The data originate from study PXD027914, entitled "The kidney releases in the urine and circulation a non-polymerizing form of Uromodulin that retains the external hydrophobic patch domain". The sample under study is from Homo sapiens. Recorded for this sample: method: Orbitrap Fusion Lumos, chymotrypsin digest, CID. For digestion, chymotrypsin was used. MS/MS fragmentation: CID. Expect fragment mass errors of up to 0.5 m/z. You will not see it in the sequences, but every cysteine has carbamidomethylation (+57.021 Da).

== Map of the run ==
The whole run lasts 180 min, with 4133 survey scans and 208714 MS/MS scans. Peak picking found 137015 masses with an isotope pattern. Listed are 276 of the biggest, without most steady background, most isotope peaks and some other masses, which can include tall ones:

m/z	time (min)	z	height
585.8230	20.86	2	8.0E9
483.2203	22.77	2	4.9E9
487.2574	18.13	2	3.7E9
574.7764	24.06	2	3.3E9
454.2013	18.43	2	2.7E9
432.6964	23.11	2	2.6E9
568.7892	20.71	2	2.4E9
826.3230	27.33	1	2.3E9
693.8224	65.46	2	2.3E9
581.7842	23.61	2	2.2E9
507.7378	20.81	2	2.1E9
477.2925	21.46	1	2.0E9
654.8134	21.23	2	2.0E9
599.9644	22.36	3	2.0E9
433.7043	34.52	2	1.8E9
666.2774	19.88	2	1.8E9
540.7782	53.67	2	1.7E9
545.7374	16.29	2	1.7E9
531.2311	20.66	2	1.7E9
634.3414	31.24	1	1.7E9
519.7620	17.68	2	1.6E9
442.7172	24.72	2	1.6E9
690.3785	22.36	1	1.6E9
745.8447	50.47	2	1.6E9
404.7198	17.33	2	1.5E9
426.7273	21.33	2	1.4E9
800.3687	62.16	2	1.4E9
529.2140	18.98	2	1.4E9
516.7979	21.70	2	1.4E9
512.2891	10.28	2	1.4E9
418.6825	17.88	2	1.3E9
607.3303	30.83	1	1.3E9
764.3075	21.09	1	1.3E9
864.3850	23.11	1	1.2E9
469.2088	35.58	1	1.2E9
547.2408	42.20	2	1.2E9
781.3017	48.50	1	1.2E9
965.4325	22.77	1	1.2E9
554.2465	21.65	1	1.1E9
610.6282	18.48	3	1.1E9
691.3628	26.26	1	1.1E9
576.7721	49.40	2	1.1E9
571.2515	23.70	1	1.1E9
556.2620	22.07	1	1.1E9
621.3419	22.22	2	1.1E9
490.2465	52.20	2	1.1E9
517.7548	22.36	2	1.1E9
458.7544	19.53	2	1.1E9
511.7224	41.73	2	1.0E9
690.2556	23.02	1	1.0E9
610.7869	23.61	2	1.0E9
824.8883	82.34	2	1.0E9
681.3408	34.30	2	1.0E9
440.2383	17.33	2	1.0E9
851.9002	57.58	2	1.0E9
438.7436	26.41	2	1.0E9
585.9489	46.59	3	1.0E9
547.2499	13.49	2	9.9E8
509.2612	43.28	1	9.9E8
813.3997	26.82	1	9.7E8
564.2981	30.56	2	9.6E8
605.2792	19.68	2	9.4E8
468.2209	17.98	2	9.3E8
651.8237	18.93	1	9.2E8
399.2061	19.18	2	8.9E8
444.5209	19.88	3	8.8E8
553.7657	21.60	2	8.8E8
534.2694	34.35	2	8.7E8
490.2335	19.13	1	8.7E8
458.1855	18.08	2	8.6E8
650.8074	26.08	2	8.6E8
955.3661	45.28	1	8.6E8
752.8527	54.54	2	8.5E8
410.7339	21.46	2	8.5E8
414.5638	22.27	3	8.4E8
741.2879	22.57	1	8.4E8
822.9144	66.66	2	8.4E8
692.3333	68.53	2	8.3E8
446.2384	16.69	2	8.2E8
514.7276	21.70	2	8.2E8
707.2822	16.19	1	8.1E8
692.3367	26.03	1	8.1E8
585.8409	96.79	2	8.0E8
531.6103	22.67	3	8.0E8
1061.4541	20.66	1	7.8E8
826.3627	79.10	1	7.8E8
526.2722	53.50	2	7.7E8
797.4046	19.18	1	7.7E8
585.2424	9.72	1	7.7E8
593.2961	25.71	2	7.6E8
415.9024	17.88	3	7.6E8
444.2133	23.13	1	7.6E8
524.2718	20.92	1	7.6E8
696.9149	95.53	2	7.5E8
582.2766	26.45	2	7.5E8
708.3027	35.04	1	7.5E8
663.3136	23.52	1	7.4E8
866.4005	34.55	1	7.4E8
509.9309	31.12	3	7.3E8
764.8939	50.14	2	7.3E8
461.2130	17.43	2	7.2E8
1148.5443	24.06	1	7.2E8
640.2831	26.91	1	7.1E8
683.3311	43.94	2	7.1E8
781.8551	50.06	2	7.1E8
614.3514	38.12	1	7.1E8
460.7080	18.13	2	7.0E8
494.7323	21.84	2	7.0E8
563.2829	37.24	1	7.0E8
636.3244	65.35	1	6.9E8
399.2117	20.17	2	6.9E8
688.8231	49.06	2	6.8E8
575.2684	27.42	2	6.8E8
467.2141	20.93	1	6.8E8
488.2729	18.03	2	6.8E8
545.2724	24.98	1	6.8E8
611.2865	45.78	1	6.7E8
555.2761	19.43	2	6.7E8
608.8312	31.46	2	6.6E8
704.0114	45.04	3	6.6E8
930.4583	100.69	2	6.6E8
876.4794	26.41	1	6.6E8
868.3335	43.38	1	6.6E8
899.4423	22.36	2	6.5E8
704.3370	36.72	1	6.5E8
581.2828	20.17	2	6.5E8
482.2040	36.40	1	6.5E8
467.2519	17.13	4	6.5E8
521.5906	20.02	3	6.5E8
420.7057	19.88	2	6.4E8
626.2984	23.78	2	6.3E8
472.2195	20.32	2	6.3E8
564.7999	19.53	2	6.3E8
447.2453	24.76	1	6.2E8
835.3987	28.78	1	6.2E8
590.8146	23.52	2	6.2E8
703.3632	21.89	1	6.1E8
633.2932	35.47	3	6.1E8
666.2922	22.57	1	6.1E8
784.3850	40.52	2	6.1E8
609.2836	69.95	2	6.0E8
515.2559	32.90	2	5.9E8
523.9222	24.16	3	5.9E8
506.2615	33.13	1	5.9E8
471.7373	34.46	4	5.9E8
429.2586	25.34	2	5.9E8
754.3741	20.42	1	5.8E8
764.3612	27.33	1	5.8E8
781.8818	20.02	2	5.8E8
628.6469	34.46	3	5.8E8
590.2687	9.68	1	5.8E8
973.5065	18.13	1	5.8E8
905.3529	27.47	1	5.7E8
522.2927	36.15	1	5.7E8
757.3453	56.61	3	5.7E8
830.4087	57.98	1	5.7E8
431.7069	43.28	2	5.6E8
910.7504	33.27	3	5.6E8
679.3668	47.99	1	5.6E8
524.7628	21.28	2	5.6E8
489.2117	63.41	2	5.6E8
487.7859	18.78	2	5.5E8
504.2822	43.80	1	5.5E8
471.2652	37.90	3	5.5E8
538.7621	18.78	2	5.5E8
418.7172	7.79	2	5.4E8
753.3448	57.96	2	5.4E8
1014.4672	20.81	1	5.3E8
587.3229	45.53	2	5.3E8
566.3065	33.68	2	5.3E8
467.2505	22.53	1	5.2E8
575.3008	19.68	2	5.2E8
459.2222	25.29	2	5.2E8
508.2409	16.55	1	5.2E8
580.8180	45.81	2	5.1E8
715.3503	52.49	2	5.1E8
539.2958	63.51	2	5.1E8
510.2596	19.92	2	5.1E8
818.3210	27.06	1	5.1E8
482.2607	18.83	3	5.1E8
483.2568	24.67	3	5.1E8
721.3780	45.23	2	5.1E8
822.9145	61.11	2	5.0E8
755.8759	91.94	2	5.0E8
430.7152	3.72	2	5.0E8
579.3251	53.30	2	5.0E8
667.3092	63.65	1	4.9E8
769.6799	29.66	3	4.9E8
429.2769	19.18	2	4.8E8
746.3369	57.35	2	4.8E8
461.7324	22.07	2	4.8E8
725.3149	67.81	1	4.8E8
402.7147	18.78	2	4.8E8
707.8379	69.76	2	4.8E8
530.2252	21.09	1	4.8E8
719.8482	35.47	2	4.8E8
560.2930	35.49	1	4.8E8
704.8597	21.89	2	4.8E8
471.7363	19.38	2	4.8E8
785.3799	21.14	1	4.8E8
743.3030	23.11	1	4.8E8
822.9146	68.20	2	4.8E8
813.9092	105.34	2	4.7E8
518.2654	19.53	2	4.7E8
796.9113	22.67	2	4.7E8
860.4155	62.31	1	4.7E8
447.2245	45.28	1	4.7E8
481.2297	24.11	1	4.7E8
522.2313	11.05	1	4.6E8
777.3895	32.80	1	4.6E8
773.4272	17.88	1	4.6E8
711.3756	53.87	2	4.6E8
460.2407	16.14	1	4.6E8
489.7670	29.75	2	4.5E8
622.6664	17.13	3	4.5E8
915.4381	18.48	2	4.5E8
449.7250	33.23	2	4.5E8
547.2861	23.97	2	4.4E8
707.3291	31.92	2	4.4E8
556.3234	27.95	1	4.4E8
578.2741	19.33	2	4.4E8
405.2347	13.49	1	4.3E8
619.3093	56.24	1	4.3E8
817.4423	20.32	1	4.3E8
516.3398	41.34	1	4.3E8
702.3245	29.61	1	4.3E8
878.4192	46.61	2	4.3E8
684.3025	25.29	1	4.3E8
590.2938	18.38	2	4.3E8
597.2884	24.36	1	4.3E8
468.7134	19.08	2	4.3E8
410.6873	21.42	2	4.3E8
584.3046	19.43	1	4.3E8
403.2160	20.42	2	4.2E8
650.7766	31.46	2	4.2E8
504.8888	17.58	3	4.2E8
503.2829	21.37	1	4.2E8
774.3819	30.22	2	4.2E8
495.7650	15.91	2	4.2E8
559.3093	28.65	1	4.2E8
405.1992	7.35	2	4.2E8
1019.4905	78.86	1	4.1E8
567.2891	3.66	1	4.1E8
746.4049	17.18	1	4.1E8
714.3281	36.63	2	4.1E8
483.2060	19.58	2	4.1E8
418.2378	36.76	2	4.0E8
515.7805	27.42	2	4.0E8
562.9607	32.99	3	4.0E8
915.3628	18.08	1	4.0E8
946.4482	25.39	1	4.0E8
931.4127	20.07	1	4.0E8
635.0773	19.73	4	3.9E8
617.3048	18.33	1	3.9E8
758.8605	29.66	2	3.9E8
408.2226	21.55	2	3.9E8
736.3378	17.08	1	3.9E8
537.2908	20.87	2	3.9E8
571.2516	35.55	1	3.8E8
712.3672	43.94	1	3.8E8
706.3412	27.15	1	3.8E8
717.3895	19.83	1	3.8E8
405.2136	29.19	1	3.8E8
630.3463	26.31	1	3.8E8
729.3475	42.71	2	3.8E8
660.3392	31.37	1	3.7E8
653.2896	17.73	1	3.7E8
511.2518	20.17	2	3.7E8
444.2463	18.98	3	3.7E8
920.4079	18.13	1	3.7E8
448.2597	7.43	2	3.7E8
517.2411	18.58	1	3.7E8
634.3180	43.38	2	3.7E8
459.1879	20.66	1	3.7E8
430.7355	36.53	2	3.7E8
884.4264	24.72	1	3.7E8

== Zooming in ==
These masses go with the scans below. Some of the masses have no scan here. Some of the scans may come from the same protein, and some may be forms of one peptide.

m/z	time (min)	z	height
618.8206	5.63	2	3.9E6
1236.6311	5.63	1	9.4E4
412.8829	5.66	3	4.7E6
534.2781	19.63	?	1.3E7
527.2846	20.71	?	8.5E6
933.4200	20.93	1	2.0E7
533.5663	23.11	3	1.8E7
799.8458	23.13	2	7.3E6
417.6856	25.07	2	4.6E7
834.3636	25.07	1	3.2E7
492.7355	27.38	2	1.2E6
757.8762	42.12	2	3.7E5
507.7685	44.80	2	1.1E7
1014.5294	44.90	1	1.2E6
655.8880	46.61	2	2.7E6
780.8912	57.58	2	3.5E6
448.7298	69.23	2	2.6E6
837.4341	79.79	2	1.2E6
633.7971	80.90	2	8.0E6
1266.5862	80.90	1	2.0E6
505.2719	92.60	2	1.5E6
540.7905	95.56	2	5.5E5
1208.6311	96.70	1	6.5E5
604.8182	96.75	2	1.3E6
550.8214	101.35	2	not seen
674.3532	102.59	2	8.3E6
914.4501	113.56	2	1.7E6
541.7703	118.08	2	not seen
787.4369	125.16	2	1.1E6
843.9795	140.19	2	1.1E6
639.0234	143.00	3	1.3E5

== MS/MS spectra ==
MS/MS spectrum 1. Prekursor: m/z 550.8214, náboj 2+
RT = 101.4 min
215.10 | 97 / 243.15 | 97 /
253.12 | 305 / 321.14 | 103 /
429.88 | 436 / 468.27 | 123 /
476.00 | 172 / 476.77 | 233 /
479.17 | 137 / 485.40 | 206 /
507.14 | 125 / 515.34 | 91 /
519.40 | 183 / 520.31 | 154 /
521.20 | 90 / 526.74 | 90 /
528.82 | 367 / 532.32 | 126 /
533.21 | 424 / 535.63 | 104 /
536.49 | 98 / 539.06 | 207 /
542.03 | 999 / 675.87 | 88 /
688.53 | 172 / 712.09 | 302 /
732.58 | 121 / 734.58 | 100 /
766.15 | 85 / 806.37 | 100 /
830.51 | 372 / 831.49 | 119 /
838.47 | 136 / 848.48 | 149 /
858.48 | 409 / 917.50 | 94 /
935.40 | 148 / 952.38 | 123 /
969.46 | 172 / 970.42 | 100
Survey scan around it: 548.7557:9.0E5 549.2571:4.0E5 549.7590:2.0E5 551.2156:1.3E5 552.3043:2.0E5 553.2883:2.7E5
Fragment matches:
- 253.12: y2 +SF
- 858.48: y8
- 429.88: y8 2+
- 243.15: b2 +EI
- 468.27: b4 +PK
- 848.48: b8
- 935.40: b9 +S
- 830.51: b8-H2O
- 917.50: b9-H2O
- 215.10: a2
- 542.03: prec-H2O 2+
Leading candidate: EIPKLPAVSF (confidence 0.99)

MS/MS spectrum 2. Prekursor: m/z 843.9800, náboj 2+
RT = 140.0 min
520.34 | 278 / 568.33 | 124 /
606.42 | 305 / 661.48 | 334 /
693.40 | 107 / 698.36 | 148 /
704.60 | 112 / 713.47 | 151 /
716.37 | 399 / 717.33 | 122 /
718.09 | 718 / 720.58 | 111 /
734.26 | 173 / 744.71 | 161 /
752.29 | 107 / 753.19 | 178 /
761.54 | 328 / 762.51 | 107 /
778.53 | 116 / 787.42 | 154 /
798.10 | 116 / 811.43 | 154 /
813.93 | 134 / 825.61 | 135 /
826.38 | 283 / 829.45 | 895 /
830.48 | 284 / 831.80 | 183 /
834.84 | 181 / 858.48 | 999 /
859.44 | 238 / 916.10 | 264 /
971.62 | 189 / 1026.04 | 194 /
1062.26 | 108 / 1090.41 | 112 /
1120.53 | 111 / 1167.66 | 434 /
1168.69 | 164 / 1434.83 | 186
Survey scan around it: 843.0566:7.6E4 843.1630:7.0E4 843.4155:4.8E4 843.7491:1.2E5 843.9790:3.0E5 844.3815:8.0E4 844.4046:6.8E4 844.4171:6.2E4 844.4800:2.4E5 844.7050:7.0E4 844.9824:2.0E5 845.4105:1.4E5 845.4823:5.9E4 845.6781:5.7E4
Against scan 1, this peptide measures about 586.32 Da heavier. The peaks in common include scan 1's y8. Shifted by that mass: that scan's b2 to 829.45 (b7 here), b8 to 1434.83 (b13 here).
Fragment matches:
- 520.34: y5
- 761.54: y7 +KL
- 858.48: y8 +P
- 971.62: y9 +I
- 787.42: y14 2+
- 716.37: b6
- 829.45: b7 +I
- 1167.66: b10 +PKL
- 1434.83: b13 +PAV
- 718.09: b13 2+
- 698.36: b6-H2O
- 811.43: b7-H2O
- 834.84: prec-H2O 2+
- 717.33: b6 M+1
- 762.51: y7 M+1
- 830.48: b7 M+1
- 859.44: y8 M+1
- 1168.69: b10 M+1
Leading candidate: IILCSEIPKLPAVSF (confidence 0.90)

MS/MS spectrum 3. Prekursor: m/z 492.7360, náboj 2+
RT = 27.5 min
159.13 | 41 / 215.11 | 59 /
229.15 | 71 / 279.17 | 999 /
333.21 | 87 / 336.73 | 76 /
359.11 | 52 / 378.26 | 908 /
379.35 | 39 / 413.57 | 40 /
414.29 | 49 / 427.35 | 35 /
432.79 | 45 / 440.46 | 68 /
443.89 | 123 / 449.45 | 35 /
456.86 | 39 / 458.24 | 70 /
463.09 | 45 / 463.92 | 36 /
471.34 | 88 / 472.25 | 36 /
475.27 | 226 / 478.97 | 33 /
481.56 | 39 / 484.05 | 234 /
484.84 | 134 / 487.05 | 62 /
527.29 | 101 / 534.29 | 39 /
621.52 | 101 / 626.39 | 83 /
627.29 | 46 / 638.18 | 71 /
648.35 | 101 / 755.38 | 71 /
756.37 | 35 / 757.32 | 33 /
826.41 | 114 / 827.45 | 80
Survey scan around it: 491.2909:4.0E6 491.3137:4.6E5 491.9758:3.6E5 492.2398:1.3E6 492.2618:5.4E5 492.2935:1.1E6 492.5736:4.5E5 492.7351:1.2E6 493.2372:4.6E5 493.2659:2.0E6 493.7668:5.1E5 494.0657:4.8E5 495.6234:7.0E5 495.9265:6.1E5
Fragment matches:
- 527.29: y4
- 626.39: y5 +V
- 755.38: y6 +E
- 378.26: y6 2+
- 826.41: y7 +A
- 159.13: b2 +SA
- 359.11: b4 +AE
- 458.24: b5 +V
- 484.05: prec-H2O 2+
- 756.37: y6 M+1
Leading candidate: SAAEVEEHL (confidence 0.98)

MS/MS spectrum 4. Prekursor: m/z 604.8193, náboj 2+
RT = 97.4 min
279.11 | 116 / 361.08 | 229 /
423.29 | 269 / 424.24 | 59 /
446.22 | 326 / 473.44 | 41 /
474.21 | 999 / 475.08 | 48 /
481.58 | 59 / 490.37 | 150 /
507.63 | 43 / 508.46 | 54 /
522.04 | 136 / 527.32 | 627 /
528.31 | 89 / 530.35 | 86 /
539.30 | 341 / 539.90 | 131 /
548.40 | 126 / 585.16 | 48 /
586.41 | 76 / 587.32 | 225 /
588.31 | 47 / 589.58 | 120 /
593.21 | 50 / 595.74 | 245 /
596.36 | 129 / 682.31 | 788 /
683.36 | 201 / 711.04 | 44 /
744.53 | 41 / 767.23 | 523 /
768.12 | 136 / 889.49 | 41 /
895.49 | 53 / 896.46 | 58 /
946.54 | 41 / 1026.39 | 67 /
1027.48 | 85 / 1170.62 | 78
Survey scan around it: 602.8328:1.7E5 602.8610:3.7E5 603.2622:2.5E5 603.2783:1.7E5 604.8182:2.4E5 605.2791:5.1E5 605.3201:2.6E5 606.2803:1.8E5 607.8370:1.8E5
Fragment matches:
- 585.16: y6
- 682.31: y7 +P
- 896.46: y9 +DV
- 527.32: b5
- 889.49: b9
- 946.54: b10 +G
- 1026.39: b11-NH3
- 595.74: prec-H2O 2+
- 528.31: b5 M+1
- 683.36: y7 M+1
Leading candidate: QALDVPPPAGPF (confidence 0.90)

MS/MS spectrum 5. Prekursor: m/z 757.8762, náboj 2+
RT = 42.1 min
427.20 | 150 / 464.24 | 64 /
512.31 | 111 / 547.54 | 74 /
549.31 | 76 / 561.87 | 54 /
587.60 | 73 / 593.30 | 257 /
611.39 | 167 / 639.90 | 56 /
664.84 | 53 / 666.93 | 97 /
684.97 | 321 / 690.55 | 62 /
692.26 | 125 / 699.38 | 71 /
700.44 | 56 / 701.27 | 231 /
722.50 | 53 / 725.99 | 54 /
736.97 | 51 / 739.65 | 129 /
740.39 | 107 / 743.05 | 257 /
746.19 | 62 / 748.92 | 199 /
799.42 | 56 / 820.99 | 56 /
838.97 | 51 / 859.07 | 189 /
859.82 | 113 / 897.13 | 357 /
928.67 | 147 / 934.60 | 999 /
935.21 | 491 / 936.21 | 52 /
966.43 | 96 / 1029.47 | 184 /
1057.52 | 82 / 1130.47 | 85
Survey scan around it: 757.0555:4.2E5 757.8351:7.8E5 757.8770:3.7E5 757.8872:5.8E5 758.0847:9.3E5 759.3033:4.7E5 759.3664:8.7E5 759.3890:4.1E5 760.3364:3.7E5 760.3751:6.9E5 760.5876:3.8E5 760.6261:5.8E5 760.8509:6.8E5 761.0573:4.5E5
Fragment matches:
- 549.31: y5
- 799.42: y7 +HL
- 928.67: y8 +E
- 1057.52: y9 +E
- 427.20: b8 2+
- 966.43: b9 +L
- 561.87: b10 2+ +R
- 748.92: prec-H2O 2+
Leading candidate: SAAEVEEHLRSSSL (confidence 0.90)

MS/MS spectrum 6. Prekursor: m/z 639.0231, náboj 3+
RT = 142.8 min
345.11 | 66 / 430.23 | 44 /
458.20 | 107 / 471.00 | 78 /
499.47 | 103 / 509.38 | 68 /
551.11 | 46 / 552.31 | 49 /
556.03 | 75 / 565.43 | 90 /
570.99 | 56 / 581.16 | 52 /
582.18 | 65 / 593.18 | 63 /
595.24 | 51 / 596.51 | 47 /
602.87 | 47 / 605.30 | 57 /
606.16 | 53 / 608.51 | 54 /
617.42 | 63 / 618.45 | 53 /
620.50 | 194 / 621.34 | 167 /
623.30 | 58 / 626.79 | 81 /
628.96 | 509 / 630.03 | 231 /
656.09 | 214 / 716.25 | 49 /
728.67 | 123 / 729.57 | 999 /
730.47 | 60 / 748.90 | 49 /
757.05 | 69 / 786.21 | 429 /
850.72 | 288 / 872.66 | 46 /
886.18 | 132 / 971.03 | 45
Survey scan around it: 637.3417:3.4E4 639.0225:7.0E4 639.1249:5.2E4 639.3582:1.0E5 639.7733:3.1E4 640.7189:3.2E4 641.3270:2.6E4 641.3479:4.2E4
Fragment matches:
- 499.47: y10 2+
- 556.03: y11 2+ +L
- 620.50: y12 2+ +E
- 656.09: y13 2+ +A
- 729.57: y14 2+ +F
- 786.21: y15 2+ +I
- 850.72: y16 2+ +E
- 886.18: y17 2+ +A
- 345.11: b4
- 458.20: b5 +I
- 605.30: b6 +F
Leading candidate: SGAEIFAELGEVIKGVKPA (confidence 0.99)

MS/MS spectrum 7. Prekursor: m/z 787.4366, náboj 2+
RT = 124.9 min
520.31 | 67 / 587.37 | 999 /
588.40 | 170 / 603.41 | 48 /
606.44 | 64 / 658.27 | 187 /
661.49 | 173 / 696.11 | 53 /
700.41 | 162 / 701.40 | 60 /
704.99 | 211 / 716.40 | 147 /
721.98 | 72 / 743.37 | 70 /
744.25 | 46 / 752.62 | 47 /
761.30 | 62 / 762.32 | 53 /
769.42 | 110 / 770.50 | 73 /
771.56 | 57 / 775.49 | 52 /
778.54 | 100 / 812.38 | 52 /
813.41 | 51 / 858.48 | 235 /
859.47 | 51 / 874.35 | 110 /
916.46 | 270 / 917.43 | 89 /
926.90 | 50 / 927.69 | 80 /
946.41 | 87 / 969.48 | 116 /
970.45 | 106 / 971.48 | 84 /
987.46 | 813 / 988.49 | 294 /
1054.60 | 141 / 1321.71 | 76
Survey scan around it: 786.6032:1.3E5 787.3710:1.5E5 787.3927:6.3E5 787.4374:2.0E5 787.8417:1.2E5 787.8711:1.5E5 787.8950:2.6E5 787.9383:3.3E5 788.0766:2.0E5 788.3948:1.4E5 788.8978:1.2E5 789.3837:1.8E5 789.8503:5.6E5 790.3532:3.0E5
Compared with scan 2, the neutral mass is about 113.09 Da lighter. Recurring here: that scan's y5, y7 and y8. Shifted by that mass, divided by the ion's charge: scan 2's b7 to 716.40 (b6 here), b10 to 1054.60 (b9 here), b13 to 1321.71 (b12 here), b13 2+ to 661.49 (b12 2+ here).
Fragment matches:
- 520.31: y5
- 761.30: y7 +KL
- 858.48: y8 +P
- 716.40: b6
- 813.41: b7 +P
- 1054.60: b9 +KL
- 1321.71: b12 +PAV
- 661.49: b12 2+
- 704.99: b13 2+ +S
- 743.37: y7-H2O
- 721.98: y13-H2O 2+
- 778.54: prec-H2O 2+
- 859.47: y8 M+1
Leading candidate: ILCSEIPKLPAVSF (confidence 0.90)

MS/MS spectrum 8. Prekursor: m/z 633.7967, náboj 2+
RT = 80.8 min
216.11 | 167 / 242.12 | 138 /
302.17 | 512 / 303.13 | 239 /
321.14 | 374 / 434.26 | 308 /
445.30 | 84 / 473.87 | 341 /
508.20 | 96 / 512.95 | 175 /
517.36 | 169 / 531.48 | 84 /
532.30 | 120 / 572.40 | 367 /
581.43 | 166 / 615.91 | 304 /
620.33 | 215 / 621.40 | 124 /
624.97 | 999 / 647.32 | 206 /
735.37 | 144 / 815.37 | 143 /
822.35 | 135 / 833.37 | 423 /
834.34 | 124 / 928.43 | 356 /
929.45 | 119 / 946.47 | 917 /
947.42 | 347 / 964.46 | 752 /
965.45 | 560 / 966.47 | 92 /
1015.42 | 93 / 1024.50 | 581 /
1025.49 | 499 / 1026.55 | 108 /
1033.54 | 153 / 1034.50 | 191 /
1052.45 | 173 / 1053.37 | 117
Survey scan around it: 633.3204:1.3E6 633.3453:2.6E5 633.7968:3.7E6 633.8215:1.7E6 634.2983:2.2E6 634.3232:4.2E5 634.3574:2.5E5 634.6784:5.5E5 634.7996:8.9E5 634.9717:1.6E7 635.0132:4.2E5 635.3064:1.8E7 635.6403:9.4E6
Fragment matches:
- 321.14: y3 +SQS
- 434.26: y4 +L
- 620.33: y5 +W
- 735.37: y6 +D
- 822.35: y7 +S
- 1052.45: y9 +TE
- 445.30: b4
- 532.30: b5 +S
- 647.32: b6 +D
- 833.37: b7 +W
- 946.47: b8 +L
- 1033.54: b9 +S
- 216.11: y2-H2O
- 1034.50: y9-H2O
- 815.37: b7-H2O
- 928.43: b8-H2O
- 1015.42: b9-H2O
- 624.97: prec-H2O 2+
- 834.34: b7 M+1
- 929.45: b8-H2O M+1
- 947.42: b8 M+1
- 1053.37: y9 M+1
Leading candidate: TITESDWLSQS (confidence 0.99)

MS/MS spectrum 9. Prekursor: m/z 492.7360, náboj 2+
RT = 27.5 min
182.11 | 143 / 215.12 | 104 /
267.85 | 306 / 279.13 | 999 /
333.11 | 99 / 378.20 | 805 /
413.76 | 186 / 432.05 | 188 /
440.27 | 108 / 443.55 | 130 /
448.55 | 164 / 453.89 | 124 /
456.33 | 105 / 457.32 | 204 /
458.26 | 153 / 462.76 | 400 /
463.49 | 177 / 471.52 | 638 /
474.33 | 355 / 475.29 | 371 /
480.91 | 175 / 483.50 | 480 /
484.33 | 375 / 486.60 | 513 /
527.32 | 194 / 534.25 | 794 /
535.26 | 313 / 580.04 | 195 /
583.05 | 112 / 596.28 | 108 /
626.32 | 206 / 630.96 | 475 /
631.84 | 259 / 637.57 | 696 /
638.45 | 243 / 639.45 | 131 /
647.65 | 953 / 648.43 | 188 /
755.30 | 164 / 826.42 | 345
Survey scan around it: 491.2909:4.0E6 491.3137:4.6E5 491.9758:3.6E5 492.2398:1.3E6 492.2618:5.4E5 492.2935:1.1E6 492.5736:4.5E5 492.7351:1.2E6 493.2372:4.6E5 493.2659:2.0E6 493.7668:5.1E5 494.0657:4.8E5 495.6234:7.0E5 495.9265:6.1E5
The same precursor as scan 3 and at about the same time. Shared peaks include that scan's y4, y5, y6, y6 2+ and y7.
Fragment matches:
- 527.32: y4
- 626.32: y5 +V
- 755.30: y6 +E
- 378.20: y6 2+
- 826.42: y7 +A
- 413.76: y7 2+
- 440.27: b5-H2O
- 483.50: prec-H2O 2+
Leading candidate: SAAEVEEHL (confidence 0.80)

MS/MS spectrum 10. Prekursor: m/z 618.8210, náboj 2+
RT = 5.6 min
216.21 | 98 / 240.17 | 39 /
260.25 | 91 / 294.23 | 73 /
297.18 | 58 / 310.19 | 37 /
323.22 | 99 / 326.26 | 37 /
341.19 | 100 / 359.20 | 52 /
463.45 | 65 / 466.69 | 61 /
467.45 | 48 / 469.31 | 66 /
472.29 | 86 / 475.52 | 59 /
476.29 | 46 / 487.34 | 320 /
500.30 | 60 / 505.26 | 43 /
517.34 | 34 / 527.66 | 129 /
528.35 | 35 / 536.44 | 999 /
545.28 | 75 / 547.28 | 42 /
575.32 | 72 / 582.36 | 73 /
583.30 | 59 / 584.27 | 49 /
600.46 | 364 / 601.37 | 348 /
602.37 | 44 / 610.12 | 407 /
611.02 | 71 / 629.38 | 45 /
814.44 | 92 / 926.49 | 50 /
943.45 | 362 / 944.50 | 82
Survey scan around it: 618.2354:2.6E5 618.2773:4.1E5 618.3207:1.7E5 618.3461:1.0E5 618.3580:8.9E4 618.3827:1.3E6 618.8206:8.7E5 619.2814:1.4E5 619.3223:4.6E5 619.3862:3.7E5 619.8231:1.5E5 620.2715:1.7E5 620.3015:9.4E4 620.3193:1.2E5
Fragment matches:
- 294.23: y2 +KF
- 500.30: b4
- 629.38: b5 +E
- 814.44: b7 +NA
- 943.45: b8 +E
- 536.44: b9 2+ +K
- 926.49: b8-NH3
- 472.29: a4 or b8 2+
- 610.12: prec-H2O 2+
- 944.50: b8 M+1
Leading candidate: NRTKENAEKF (confidence 0.99)

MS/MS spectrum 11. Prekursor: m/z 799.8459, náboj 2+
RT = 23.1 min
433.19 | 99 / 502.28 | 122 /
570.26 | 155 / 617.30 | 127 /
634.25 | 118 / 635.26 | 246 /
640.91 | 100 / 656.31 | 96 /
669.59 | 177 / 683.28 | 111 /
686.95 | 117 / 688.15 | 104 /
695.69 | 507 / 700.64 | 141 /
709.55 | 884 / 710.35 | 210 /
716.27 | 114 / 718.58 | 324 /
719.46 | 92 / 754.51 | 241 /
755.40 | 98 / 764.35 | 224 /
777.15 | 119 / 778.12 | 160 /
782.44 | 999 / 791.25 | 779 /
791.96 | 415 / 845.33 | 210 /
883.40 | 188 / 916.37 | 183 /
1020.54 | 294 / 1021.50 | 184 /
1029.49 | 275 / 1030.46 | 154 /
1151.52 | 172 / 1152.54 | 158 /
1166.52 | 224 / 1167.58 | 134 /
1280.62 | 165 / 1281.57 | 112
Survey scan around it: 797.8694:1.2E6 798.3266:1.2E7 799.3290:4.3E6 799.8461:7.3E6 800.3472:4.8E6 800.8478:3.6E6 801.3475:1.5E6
Fragment matches:
- 433.19: y3 +NHY
- 570.26: y4 +H
- 683.28: y5 +L
- 754.51: y6 +A
- 883.40: y7 +E
- 1020.54: y8 +H
- 1151.52: y9 +M
- 669.59: y11 2+ +SV
- 716.27: b6
- 845.33: b7 +E
- 916.37: b8 +A
- 1029.49: b9 +L
- 1166.52: b10 +H
- 1280.62: b11 +N
- 640.91: b11 2+
- 709.55: b12 2+ +H
- 791.25: prec-H2O 2+
- 755.40: y6 M+1
- 1021.50: y8 M+1
- 1030.46: b9 M+1
- 1152.54: y9 M+1
- 1167.58: b10 M+1
- 1281.57: b11 M+1
Leading candidate: TCSVMHEALHNHY (confidence 0.99)

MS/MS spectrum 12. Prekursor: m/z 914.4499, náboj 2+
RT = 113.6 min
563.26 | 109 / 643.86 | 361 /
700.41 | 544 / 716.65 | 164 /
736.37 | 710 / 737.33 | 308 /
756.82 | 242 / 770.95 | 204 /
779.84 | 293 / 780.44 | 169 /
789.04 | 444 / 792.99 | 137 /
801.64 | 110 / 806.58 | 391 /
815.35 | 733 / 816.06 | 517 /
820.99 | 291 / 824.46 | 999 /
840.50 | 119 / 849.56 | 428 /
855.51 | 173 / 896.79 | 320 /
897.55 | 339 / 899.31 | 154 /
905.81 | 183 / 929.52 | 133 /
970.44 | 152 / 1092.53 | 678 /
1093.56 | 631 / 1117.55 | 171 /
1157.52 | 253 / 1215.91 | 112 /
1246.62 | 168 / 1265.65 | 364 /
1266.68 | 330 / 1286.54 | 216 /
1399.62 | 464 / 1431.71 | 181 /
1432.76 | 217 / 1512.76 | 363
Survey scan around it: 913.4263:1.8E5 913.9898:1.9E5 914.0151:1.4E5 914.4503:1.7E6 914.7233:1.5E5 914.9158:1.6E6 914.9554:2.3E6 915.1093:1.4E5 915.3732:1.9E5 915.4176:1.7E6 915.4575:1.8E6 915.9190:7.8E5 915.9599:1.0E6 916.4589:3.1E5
Fragment matches: no ion series assigned
Leading candidate: no confident match

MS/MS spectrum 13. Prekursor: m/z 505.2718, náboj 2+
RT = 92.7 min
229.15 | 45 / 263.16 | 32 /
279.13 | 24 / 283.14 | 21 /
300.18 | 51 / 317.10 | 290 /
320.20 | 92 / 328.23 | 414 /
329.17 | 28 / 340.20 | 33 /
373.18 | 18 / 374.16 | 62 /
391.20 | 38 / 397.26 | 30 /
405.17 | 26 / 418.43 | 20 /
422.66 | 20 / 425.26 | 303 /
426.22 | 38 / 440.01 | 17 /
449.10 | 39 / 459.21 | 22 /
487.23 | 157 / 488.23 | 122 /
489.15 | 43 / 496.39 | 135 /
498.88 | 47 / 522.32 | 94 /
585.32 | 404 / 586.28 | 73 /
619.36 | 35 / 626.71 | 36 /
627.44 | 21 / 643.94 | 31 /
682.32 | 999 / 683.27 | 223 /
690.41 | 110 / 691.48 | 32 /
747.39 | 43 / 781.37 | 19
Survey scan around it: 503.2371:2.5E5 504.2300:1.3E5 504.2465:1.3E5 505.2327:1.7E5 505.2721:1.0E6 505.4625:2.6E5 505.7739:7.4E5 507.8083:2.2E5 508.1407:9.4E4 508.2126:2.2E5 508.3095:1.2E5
Relative to scan 4, the neutral mass is about 199.10 Da lighter. The peaks in common include scan 4's y6 and y7. Moved by the same mass: scan 4's b5 to 328.23 (b3 here), b9 to 690.41 (b7 here), b10 to 747.39 (b8 here).
Fragment matches:
- 263.16: y2 +PF
- 320.20: y3 +G
- 391.20: y4 +A
- 488.23: y5 +P
- 585.32: y6 +P
- 682.32: y7 +P
- 229.15: b2 +LD
- 328.23: b3 +V
- 425.26: b4 +P
- 522.32: b5 +P
- 619.36: b6 +P
- 690.41: b7 +A
- 747.39: b8 +G
- 373.18: y4-H2O
- 300.18: a3
- 397.26: a4
- 496.39: prec-H2O 2+
- 426.22: b4 M+1
- 489.15: y5 M+1
- 586.28: y6 M+1
- 683.27: y7 M+1
- 691.48: b7 M+1
Leading candidate: LDVPPPAGPF (confidence 0.99)

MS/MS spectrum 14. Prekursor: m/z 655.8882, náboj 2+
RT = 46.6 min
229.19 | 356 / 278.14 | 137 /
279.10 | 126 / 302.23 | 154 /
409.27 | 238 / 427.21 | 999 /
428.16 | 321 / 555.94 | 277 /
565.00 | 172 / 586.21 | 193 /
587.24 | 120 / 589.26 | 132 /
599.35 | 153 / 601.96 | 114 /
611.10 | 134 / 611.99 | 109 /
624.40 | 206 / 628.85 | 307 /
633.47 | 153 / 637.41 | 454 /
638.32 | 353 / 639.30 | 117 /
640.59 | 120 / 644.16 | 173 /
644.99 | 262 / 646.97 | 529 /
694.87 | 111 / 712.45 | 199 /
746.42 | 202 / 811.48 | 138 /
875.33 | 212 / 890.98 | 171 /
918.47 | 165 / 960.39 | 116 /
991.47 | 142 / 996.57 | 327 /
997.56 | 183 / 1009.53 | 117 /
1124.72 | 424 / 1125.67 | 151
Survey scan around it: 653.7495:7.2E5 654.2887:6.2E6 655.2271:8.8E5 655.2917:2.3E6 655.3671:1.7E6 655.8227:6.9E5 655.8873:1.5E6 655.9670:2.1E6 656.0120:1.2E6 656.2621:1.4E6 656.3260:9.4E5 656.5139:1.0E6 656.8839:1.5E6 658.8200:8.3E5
Fragment matches:
- 712.45: y7
- 811.48: y8 +V
- 997.56: y10 +GE
- 555.94: y11 2+ +L
- 996.57: b10
- 1124.72: b11 +K
- 599.35: y6 or b6
- 646.97: prec-H2O 2+
- 1125.67: b11 M+1
Leading candidate: AELGEVIKGVKPA (confidence 0.99)

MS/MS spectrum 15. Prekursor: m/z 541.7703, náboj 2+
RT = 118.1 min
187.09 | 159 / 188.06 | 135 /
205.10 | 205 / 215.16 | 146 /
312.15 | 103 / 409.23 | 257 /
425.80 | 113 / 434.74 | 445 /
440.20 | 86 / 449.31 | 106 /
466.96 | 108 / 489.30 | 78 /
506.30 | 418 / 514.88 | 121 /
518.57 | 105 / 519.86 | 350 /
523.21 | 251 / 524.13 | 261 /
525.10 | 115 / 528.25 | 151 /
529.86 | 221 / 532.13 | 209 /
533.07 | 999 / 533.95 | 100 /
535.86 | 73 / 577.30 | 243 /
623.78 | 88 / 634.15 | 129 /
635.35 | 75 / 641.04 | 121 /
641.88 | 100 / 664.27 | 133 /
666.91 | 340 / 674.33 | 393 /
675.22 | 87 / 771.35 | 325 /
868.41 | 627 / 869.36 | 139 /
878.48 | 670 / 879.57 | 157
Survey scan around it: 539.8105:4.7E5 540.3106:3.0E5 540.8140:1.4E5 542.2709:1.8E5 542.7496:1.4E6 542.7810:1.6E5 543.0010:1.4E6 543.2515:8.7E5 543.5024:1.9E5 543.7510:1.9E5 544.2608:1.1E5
Fragment matches:
- 205.10: y1 +W
- 449.31: y3 +PF
- 674.33: y6 +PAG
- 771.35: y7 +P
- 868.41: y8 +P
- 215.16: b2 +DV
- 312.15: b3 +P
- 409.23: b4 +P
- 878.48: b9
- 187.09: a2 or y1-H2O
- 506.30: y4 or b5
- 577.30: y5 or b6
- 533.07: prec-H2O 2+
- 675.22: y6 M+1
- 869.36: y8 M+1
- 879.57: b9 M+1
Leading candidate: DVPPPAGPFW (confidence 0.99)

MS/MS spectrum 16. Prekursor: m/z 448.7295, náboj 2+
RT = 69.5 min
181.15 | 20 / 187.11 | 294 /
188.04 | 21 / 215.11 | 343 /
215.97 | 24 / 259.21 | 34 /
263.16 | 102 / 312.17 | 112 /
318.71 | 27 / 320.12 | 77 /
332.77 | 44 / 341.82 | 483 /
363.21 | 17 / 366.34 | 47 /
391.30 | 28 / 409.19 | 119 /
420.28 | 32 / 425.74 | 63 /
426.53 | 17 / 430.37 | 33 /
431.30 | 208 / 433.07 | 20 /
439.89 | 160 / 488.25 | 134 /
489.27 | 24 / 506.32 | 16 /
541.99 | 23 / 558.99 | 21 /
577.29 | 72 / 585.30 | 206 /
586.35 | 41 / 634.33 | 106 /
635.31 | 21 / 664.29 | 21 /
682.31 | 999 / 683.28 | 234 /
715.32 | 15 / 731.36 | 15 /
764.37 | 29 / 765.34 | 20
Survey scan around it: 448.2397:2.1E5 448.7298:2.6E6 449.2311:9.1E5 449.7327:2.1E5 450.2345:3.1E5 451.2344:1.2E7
Against scan 13, this peptide measures about 113.08 Da lighter. The peaks in common include scan 13's y2, y3, y5, y6 and y7. Moved by the same mass: scan 13's b3 to 215.11 (b2 here), b4 to 312.17 (b3 here), b5 to 409.19 (b4 here), b6 to 506.32 (b5 here), b7 to 577.29 (b6 here).
Fragment matches:
- 263.16: y2 +PF
- 320.12: y3 +G
- 488.25: y5 +PA
- 585.30: y6 +P
- 682.31: y7 +P
- 215.11: b2 +DV
- 312.17: b3 +P
- 409.19: b4 +P
- 506.32: b5 +P
- 577.29: b6 +A
- 634.33: b7 +G
- 731.36: b8 +P
- 187.11: a2
- 439.89: prec-H2O 2+
- 586.35: y6 M+1
- 635.31: b7 M+1
- 683.28: y7 M+1
Leading candidate: DVPPPAGPF (confidence 0.99)

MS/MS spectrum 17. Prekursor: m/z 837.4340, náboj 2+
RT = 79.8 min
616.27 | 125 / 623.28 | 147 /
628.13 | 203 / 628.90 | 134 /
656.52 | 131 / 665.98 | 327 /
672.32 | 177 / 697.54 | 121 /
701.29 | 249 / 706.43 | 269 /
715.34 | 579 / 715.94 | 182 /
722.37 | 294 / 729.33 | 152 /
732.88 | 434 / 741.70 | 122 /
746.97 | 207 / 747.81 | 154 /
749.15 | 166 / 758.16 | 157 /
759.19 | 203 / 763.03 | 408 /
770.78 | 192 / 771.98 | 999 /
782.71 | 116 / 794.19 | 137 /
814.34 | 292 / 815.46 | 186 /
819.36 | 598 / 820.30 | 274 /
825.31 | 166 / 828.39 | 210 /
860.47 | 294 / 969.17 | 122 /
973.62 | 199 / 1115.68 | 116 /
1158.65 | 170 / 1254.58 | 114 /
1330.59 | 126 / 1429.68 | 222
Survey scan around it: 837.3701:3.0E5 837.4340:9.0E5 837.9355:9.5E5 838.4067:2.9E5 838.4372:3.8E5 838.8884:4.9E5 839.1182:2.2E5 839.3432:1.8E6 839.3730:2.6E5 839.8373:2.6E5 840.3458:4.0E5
Fragment matches:
- 860.47: y8
- 973.62: y9 +L
- 1115.68: y11 +AA
- 701.29: b7
- 814.34: b8 +L
- 1158.65: b11 +KES
- 1330.59: b13 +GD
- 665.98: b13 2+
- 1429.68: b14 +V
- 771.98: b15 2+ +L
- 763.03: b15-H2O 2+
- 715.34: b14 2+ or y7-NH3
- 828.39: prec-H2O 2+
- 815.46: b8 M+1
Leading candidate: VDSQEAALKESGDVLL (confidence 0.99)

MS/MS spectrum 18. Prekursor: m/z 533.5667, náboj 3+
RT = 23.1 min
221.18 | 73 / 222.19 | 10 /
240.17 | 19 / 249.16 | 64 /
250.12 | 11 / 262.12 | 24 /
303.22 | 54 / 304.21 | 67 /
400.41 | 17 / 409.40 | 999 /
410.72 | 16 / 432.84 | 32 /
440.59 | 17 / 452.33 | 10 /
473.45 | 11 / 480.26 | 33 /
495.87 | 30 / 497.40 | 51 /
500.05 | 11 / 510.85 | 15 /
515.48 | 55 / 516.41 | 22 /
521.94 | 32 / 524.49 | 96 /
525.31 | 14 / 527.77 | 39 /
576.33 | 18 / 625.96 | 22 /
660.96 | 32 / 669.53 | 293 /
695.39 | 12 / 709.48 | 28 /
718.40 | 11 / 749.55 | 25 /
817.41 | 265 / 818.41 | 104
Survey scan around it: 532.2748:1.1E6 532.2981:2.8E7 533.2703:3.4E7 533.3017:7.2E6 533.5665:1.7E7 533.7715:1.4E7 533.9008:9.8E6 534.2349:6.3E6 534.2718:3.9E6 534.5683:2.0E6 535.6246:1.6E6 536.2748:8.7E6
Fragment matches:
- 625.96: y10 2+
- 669.53: y11 2+ +S
- 749.55: y12 2+ +C
- 262.12: b2 +TC
- 515.48: b9 2+
- 709.48: b12 2+ +HNH
- 817.41: a7
- 527.77: prec-H2O 3+
Leading candidate: TCSVMHEALHNHY (confidence 0.99)

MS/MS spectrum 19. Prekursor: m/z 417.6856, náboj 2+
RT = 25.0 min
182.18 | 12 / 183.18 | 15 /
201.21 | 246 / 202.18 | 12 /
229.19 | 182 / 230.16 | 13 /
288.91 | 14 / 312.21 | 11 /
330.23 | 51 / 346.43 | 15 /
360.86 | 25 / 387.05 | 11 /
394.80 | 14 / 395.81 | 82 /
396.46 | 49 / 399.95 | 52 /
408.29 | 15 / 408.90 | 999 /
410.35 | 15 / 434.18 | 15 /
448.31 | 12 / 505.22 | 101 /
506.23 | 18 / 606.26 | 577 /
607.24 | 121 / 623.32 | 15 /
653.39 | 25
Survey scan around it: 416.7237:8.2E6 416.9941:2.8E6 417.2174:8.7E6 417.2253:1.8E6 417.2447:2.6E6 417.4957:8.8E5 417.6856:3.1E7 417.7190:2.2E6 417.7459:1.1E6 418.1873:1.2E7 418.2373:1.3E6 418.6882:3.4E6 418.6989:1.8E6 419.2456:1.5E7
Fragment matches:
- 182.18: y1 +Y
- 505.22: y4 +AHD
- 606.26: y5 +T
- 229.19: b2 +N[+0.9840]L
- 330.23: b3 +T
- 653.39: b6 +AHD
- 201.21: a2
- 408.90: prec-H2O 2+
- 506.23: y4 M+1
- 607.24: y5 M+1
Leading candidate: N[+0.9840]LTAHDY (confidence 0.95)

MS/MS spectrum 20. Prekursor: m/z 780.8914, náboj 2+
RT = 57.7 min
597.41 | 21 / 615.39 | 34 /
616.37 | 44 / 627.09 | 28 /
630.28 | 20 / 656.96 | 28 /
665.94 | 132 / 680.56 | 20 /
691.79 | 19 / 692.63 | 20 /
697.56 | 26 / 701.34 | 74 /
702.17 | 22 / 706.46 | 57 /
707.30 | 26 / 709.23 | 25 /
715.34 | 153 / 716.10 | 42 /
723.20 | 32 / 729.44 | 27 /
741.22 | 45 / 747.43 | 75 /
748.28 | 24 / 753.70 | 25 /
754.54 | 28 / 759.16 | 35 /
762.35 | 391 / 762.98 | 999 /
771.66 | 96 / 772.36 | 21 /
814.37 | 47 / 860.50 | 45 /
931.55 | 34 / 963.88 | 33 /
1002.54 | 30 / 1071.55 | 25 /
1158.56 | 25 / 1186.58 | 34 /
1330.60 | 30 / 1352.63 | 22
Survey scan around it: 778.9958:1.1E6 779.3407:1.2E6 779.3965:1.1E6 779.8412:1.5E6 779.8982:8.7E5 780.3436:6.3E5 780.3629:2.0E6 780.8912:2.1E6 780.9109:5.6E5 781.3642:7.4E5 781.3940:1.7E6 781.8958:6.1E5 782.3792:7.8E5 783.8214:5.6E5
Compared with scan 17, the neutral mass is about 113.09 Da lighter. The peaks in common include that scan's b7, b8, b11, b13 and b13 2+. Moved by the same mass, divided by the ion's charge: that scan's b15 2+ to 715.34 (b14 2+ here), y8 to 747.43 (y7 here), y9 to 860.50 (y8 here), y11 to 1002.54 (y10 here).
Fragment matches:
- 747.43: y7
- 860.50: y8 +L
- 931.55: y9 +A
- 1002.54: y10 +A
- 630.28: b6
- 701.34: b7 +A
- 814.37: b8 +L
- 1071.55: b10 +KE
- 1158.56: b11 +S
- 1330.60: b13 +GD
- 665.94: b13 2+
- 715.34: b14 2+ +V
- 729.44: y7-H2O
- 771.66: prec-H2O 2+
- 702.17: b7 M+1
- 748.28: y7 M+1
Leading candidate: VDSQEAALKESGDVL (confidence 0.99)

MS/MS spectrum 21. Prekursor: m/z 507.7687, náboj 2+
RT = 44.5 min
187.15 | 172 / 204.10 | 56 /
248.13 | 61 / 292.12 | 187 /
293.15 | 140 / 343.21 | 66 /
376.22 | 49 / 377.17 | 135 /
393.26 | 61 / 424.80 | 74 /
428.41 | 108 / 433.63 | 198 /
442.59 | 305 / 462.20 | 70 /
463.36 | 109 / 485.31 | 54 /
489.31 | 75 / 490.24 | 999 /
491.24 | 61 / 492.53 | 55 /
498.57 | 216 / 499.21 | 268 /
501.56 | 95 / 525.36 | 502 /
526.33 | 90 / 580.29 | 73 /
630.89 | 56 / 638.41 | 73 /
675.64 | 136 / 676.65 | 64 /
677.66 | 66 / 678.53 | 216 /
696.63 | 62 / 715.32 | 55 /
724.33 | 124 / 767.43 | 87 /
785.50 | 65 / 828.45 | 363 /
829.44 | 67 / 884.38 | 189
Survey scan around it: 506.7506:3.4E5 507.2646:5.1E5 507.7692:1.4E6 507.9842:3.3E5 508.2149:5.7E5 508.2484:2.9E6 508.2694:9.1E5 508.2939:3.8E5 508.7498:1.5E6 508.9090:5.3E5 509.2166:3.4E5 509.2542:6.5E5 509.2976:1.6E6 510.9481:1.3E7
Fragment matches:
- 187.15: y2 +PA
- 428.41: y4 +KL
- 525.36: y5 +P
- 638.41: y6 +I
- 767.43: y7 +E
- 248.13: b2 +CS
- 377.17: b3 +E
- 490.24: b4 +I
- 715.32: b6 +PK
- 828.45: b7 +L
- 463.36: b8 2+ +P
- 462.20: a4
- 498.57: prec-H2O 2+
- 491.24: b4 M+1
- 526.33: y5 M+1
- 829.44: b7 M+1
Leading candidate: CSEIPKLPA (confidence 0.99)

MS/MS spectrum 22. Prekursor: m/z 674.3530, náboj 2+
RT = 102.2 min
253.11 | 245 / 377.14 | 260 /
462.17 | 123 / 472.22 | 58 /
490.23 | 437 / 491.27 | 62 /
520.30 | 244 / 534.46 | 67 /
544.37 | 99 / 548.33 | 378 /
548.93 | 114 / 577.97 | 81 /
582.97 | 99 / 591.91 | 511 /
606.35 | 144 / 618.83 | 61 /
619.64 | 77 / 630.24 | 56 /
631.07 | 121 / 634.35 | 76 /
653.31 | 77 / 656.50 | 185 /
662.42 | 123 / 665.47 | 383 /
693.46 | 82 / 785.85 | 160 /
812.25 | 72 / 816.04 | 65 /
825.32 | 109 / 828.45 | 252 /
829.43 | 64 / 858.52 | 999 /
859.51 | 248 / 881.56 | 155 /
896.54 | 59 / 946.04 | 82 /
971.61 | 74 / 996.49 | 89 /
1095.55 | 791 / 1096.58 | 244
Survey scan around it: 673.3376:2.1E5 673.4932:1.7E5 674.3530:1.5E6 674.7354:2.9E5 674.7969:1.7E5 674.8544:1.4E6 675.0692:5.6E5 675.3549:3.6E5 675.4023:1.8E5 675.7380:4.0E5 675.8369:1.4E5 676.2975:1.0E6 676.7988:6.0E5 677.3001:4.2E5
Relative to scan 7, this peptide measures about 226.17 Da lighter. Recurring here: scan 7's y5 and y8. Moved by the same mass, divided by the ion's charge: that scan's b6 to 490.23 (b4 here), b9 to 828.45 (b7 here), b12 to 1095.55 (b10 here), b12 2+ to 548.33 (b10 2+ here), b13 2+ to 591.91 (b11 2+ here).
Fragment matches:
- 253.11: y2 +SF
- 520.30: y5 +PAV
- 858.52: y8 +PKL
- 971.61: y9 +I
- 377.14: b3 +CSE
- 490.23: b4 +I
- 828.45: b7 +PKL
- 996.49: b9 +PA
- 1095.55: b10 +V
- 548.33: b10 2+
- 591.91: b11 2+ +S
- 472.22: b4-H2O
- 462.17: a4
- 665.47: prec-H2O 2+
- 491.27: b4 M+1
- 829.43: b7 M+1
- 859.51: y8 M+1
- 1096.58: b10 M+1
Leading candidate: CSEIPKLPAVSF (confidence 0.99)

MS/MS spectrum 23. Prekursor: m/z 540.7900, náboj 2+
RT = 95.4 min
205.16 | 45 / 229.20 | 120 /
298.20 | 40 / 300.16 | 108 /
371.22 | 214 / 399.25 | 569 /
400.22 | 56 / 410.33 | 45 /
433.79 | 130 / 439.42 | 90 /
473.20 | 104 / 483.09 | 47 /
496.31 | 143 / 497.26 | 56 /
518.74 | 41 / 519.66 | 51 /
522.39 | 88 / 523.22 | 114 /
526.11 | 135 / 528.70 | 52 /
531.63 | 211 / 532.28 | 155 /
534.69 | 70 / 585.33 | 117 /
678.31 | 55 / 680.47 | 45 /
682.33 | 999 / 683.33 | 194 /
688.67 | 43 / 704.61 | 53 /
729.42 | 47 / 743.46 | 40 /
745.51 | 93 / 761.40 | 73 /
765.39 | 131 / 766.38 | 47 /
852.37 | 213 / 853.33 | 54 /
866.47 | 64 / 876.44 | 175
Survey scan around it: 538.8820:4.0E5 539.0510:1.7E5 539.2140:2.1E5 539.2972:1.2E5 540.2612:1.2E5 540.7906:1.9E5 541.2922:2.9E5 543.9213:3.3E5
Relative to scan 13, the neutral mass is about 71.04 Da heavier. Shared peaks include scan 13's y6 and y7. Moved by the same mass: scan 13's b2 to 300.16 (b3 here), b3 to 399.25 (b4 here), b4 to 496.31 (b5 here), b7 to 761.40 (b8 here).
Fragment matches:
- 585.33: y6
- 682.33: y7 +P
- 300.16: b3 +ALD
- 399.25: b4 +V
- 496.31: b5 +P
- 761.40: b8 +PPA
- 743.46: b8-H2O
- 371.22: a4
- 531.63: prec-H2O 2+
- 400.22: b4 M+1
- 497.26: b5 M+1
- 683.33: y7 M+1
Leading candidate: ALDVPPPAGPF (confidence 0.90)

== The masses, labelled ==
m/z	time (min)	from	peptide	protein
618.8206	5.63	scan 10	NRTKENAEKF	CRYM
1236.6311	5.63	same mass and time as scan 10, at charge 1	NRTKENAEKF	CRYM
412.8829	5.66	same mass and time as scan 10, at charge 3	NRTKENAEKF	CRYM
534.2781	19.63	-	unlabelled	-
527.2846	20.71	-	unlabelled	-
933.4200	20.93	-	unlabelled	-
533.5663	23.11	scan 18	TCSVMHEALHNHY	-
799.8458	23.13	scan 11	TCSVMHEALHNHY	-
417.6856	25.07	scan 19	N[+0.9840]LTAHDY	NAPSA
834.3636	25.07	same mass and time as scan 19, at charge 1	N[+0.9840]LTAHDY	NAPSA
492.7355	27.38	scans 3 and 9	SAAEVEEHL	CRYM
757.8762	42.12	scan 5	SAAEVEEHLRSSSL	CRYM
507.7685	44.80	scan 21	CSEIPKLPA	NAPSA
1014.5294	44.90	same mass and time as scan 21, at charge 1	CSEIPKLPA	NAPSA
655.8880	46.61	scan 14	AELGEVIKGVKPA	CRYM
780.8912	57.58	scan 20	VDSQEAALKESGDVL	CRYM
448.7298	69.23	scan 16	DVPPPAGPF	NAPSA
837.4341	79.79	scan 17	VDSQEAALKESGDVLL	CRYM
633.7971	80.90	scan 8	TITESDWLSQS	-
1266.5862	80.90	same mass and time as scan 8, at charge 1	TITESDWLSQS	-
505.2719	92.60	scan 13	LDVPPPAGPF	NAPSA
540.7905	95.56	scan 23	ALDVPPPAGPF	NAPSA
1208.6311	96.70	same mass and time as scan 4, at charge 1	QALDVPPPAGPF	NAPSA
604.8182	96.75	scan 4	QALDVPPPAGPF	NAPSA
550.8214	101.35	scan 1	EIPKLPAVSF	NAPSA
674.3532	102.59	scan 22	CSEIPKLPAVSF	NAPSA
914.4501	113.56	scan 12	unlabelled	-
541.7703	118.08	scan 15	DVPPPAGPFW	NAPSA
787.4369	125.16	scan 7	ILCSEIPKLPAVSF	NAPSA
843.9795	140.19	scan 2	IILCSEIPKLPAVSF	NAPSA
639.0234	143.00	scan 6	SGAEIFAELGEVIKGVKPA	CRYM

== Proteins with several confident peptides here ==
- Scans 1, 2, 4, 7, 13, 15, 16, 19, 21, 22 and 23: 11 peptides of Napsin-A (NAPSA, O96009). These scans cover residues 314-328, 336-342 and 359-371 of its 420 residues.
- Scans 3, 5, 6, 10, 14, 17 and 20: 7 peptides of Ketimine reductase mu-crystallin (CRYM, Q14894). These scans cover residues 9-22, 168-177 and 248-282 of its 314 residues. Scan 9 may belong here too.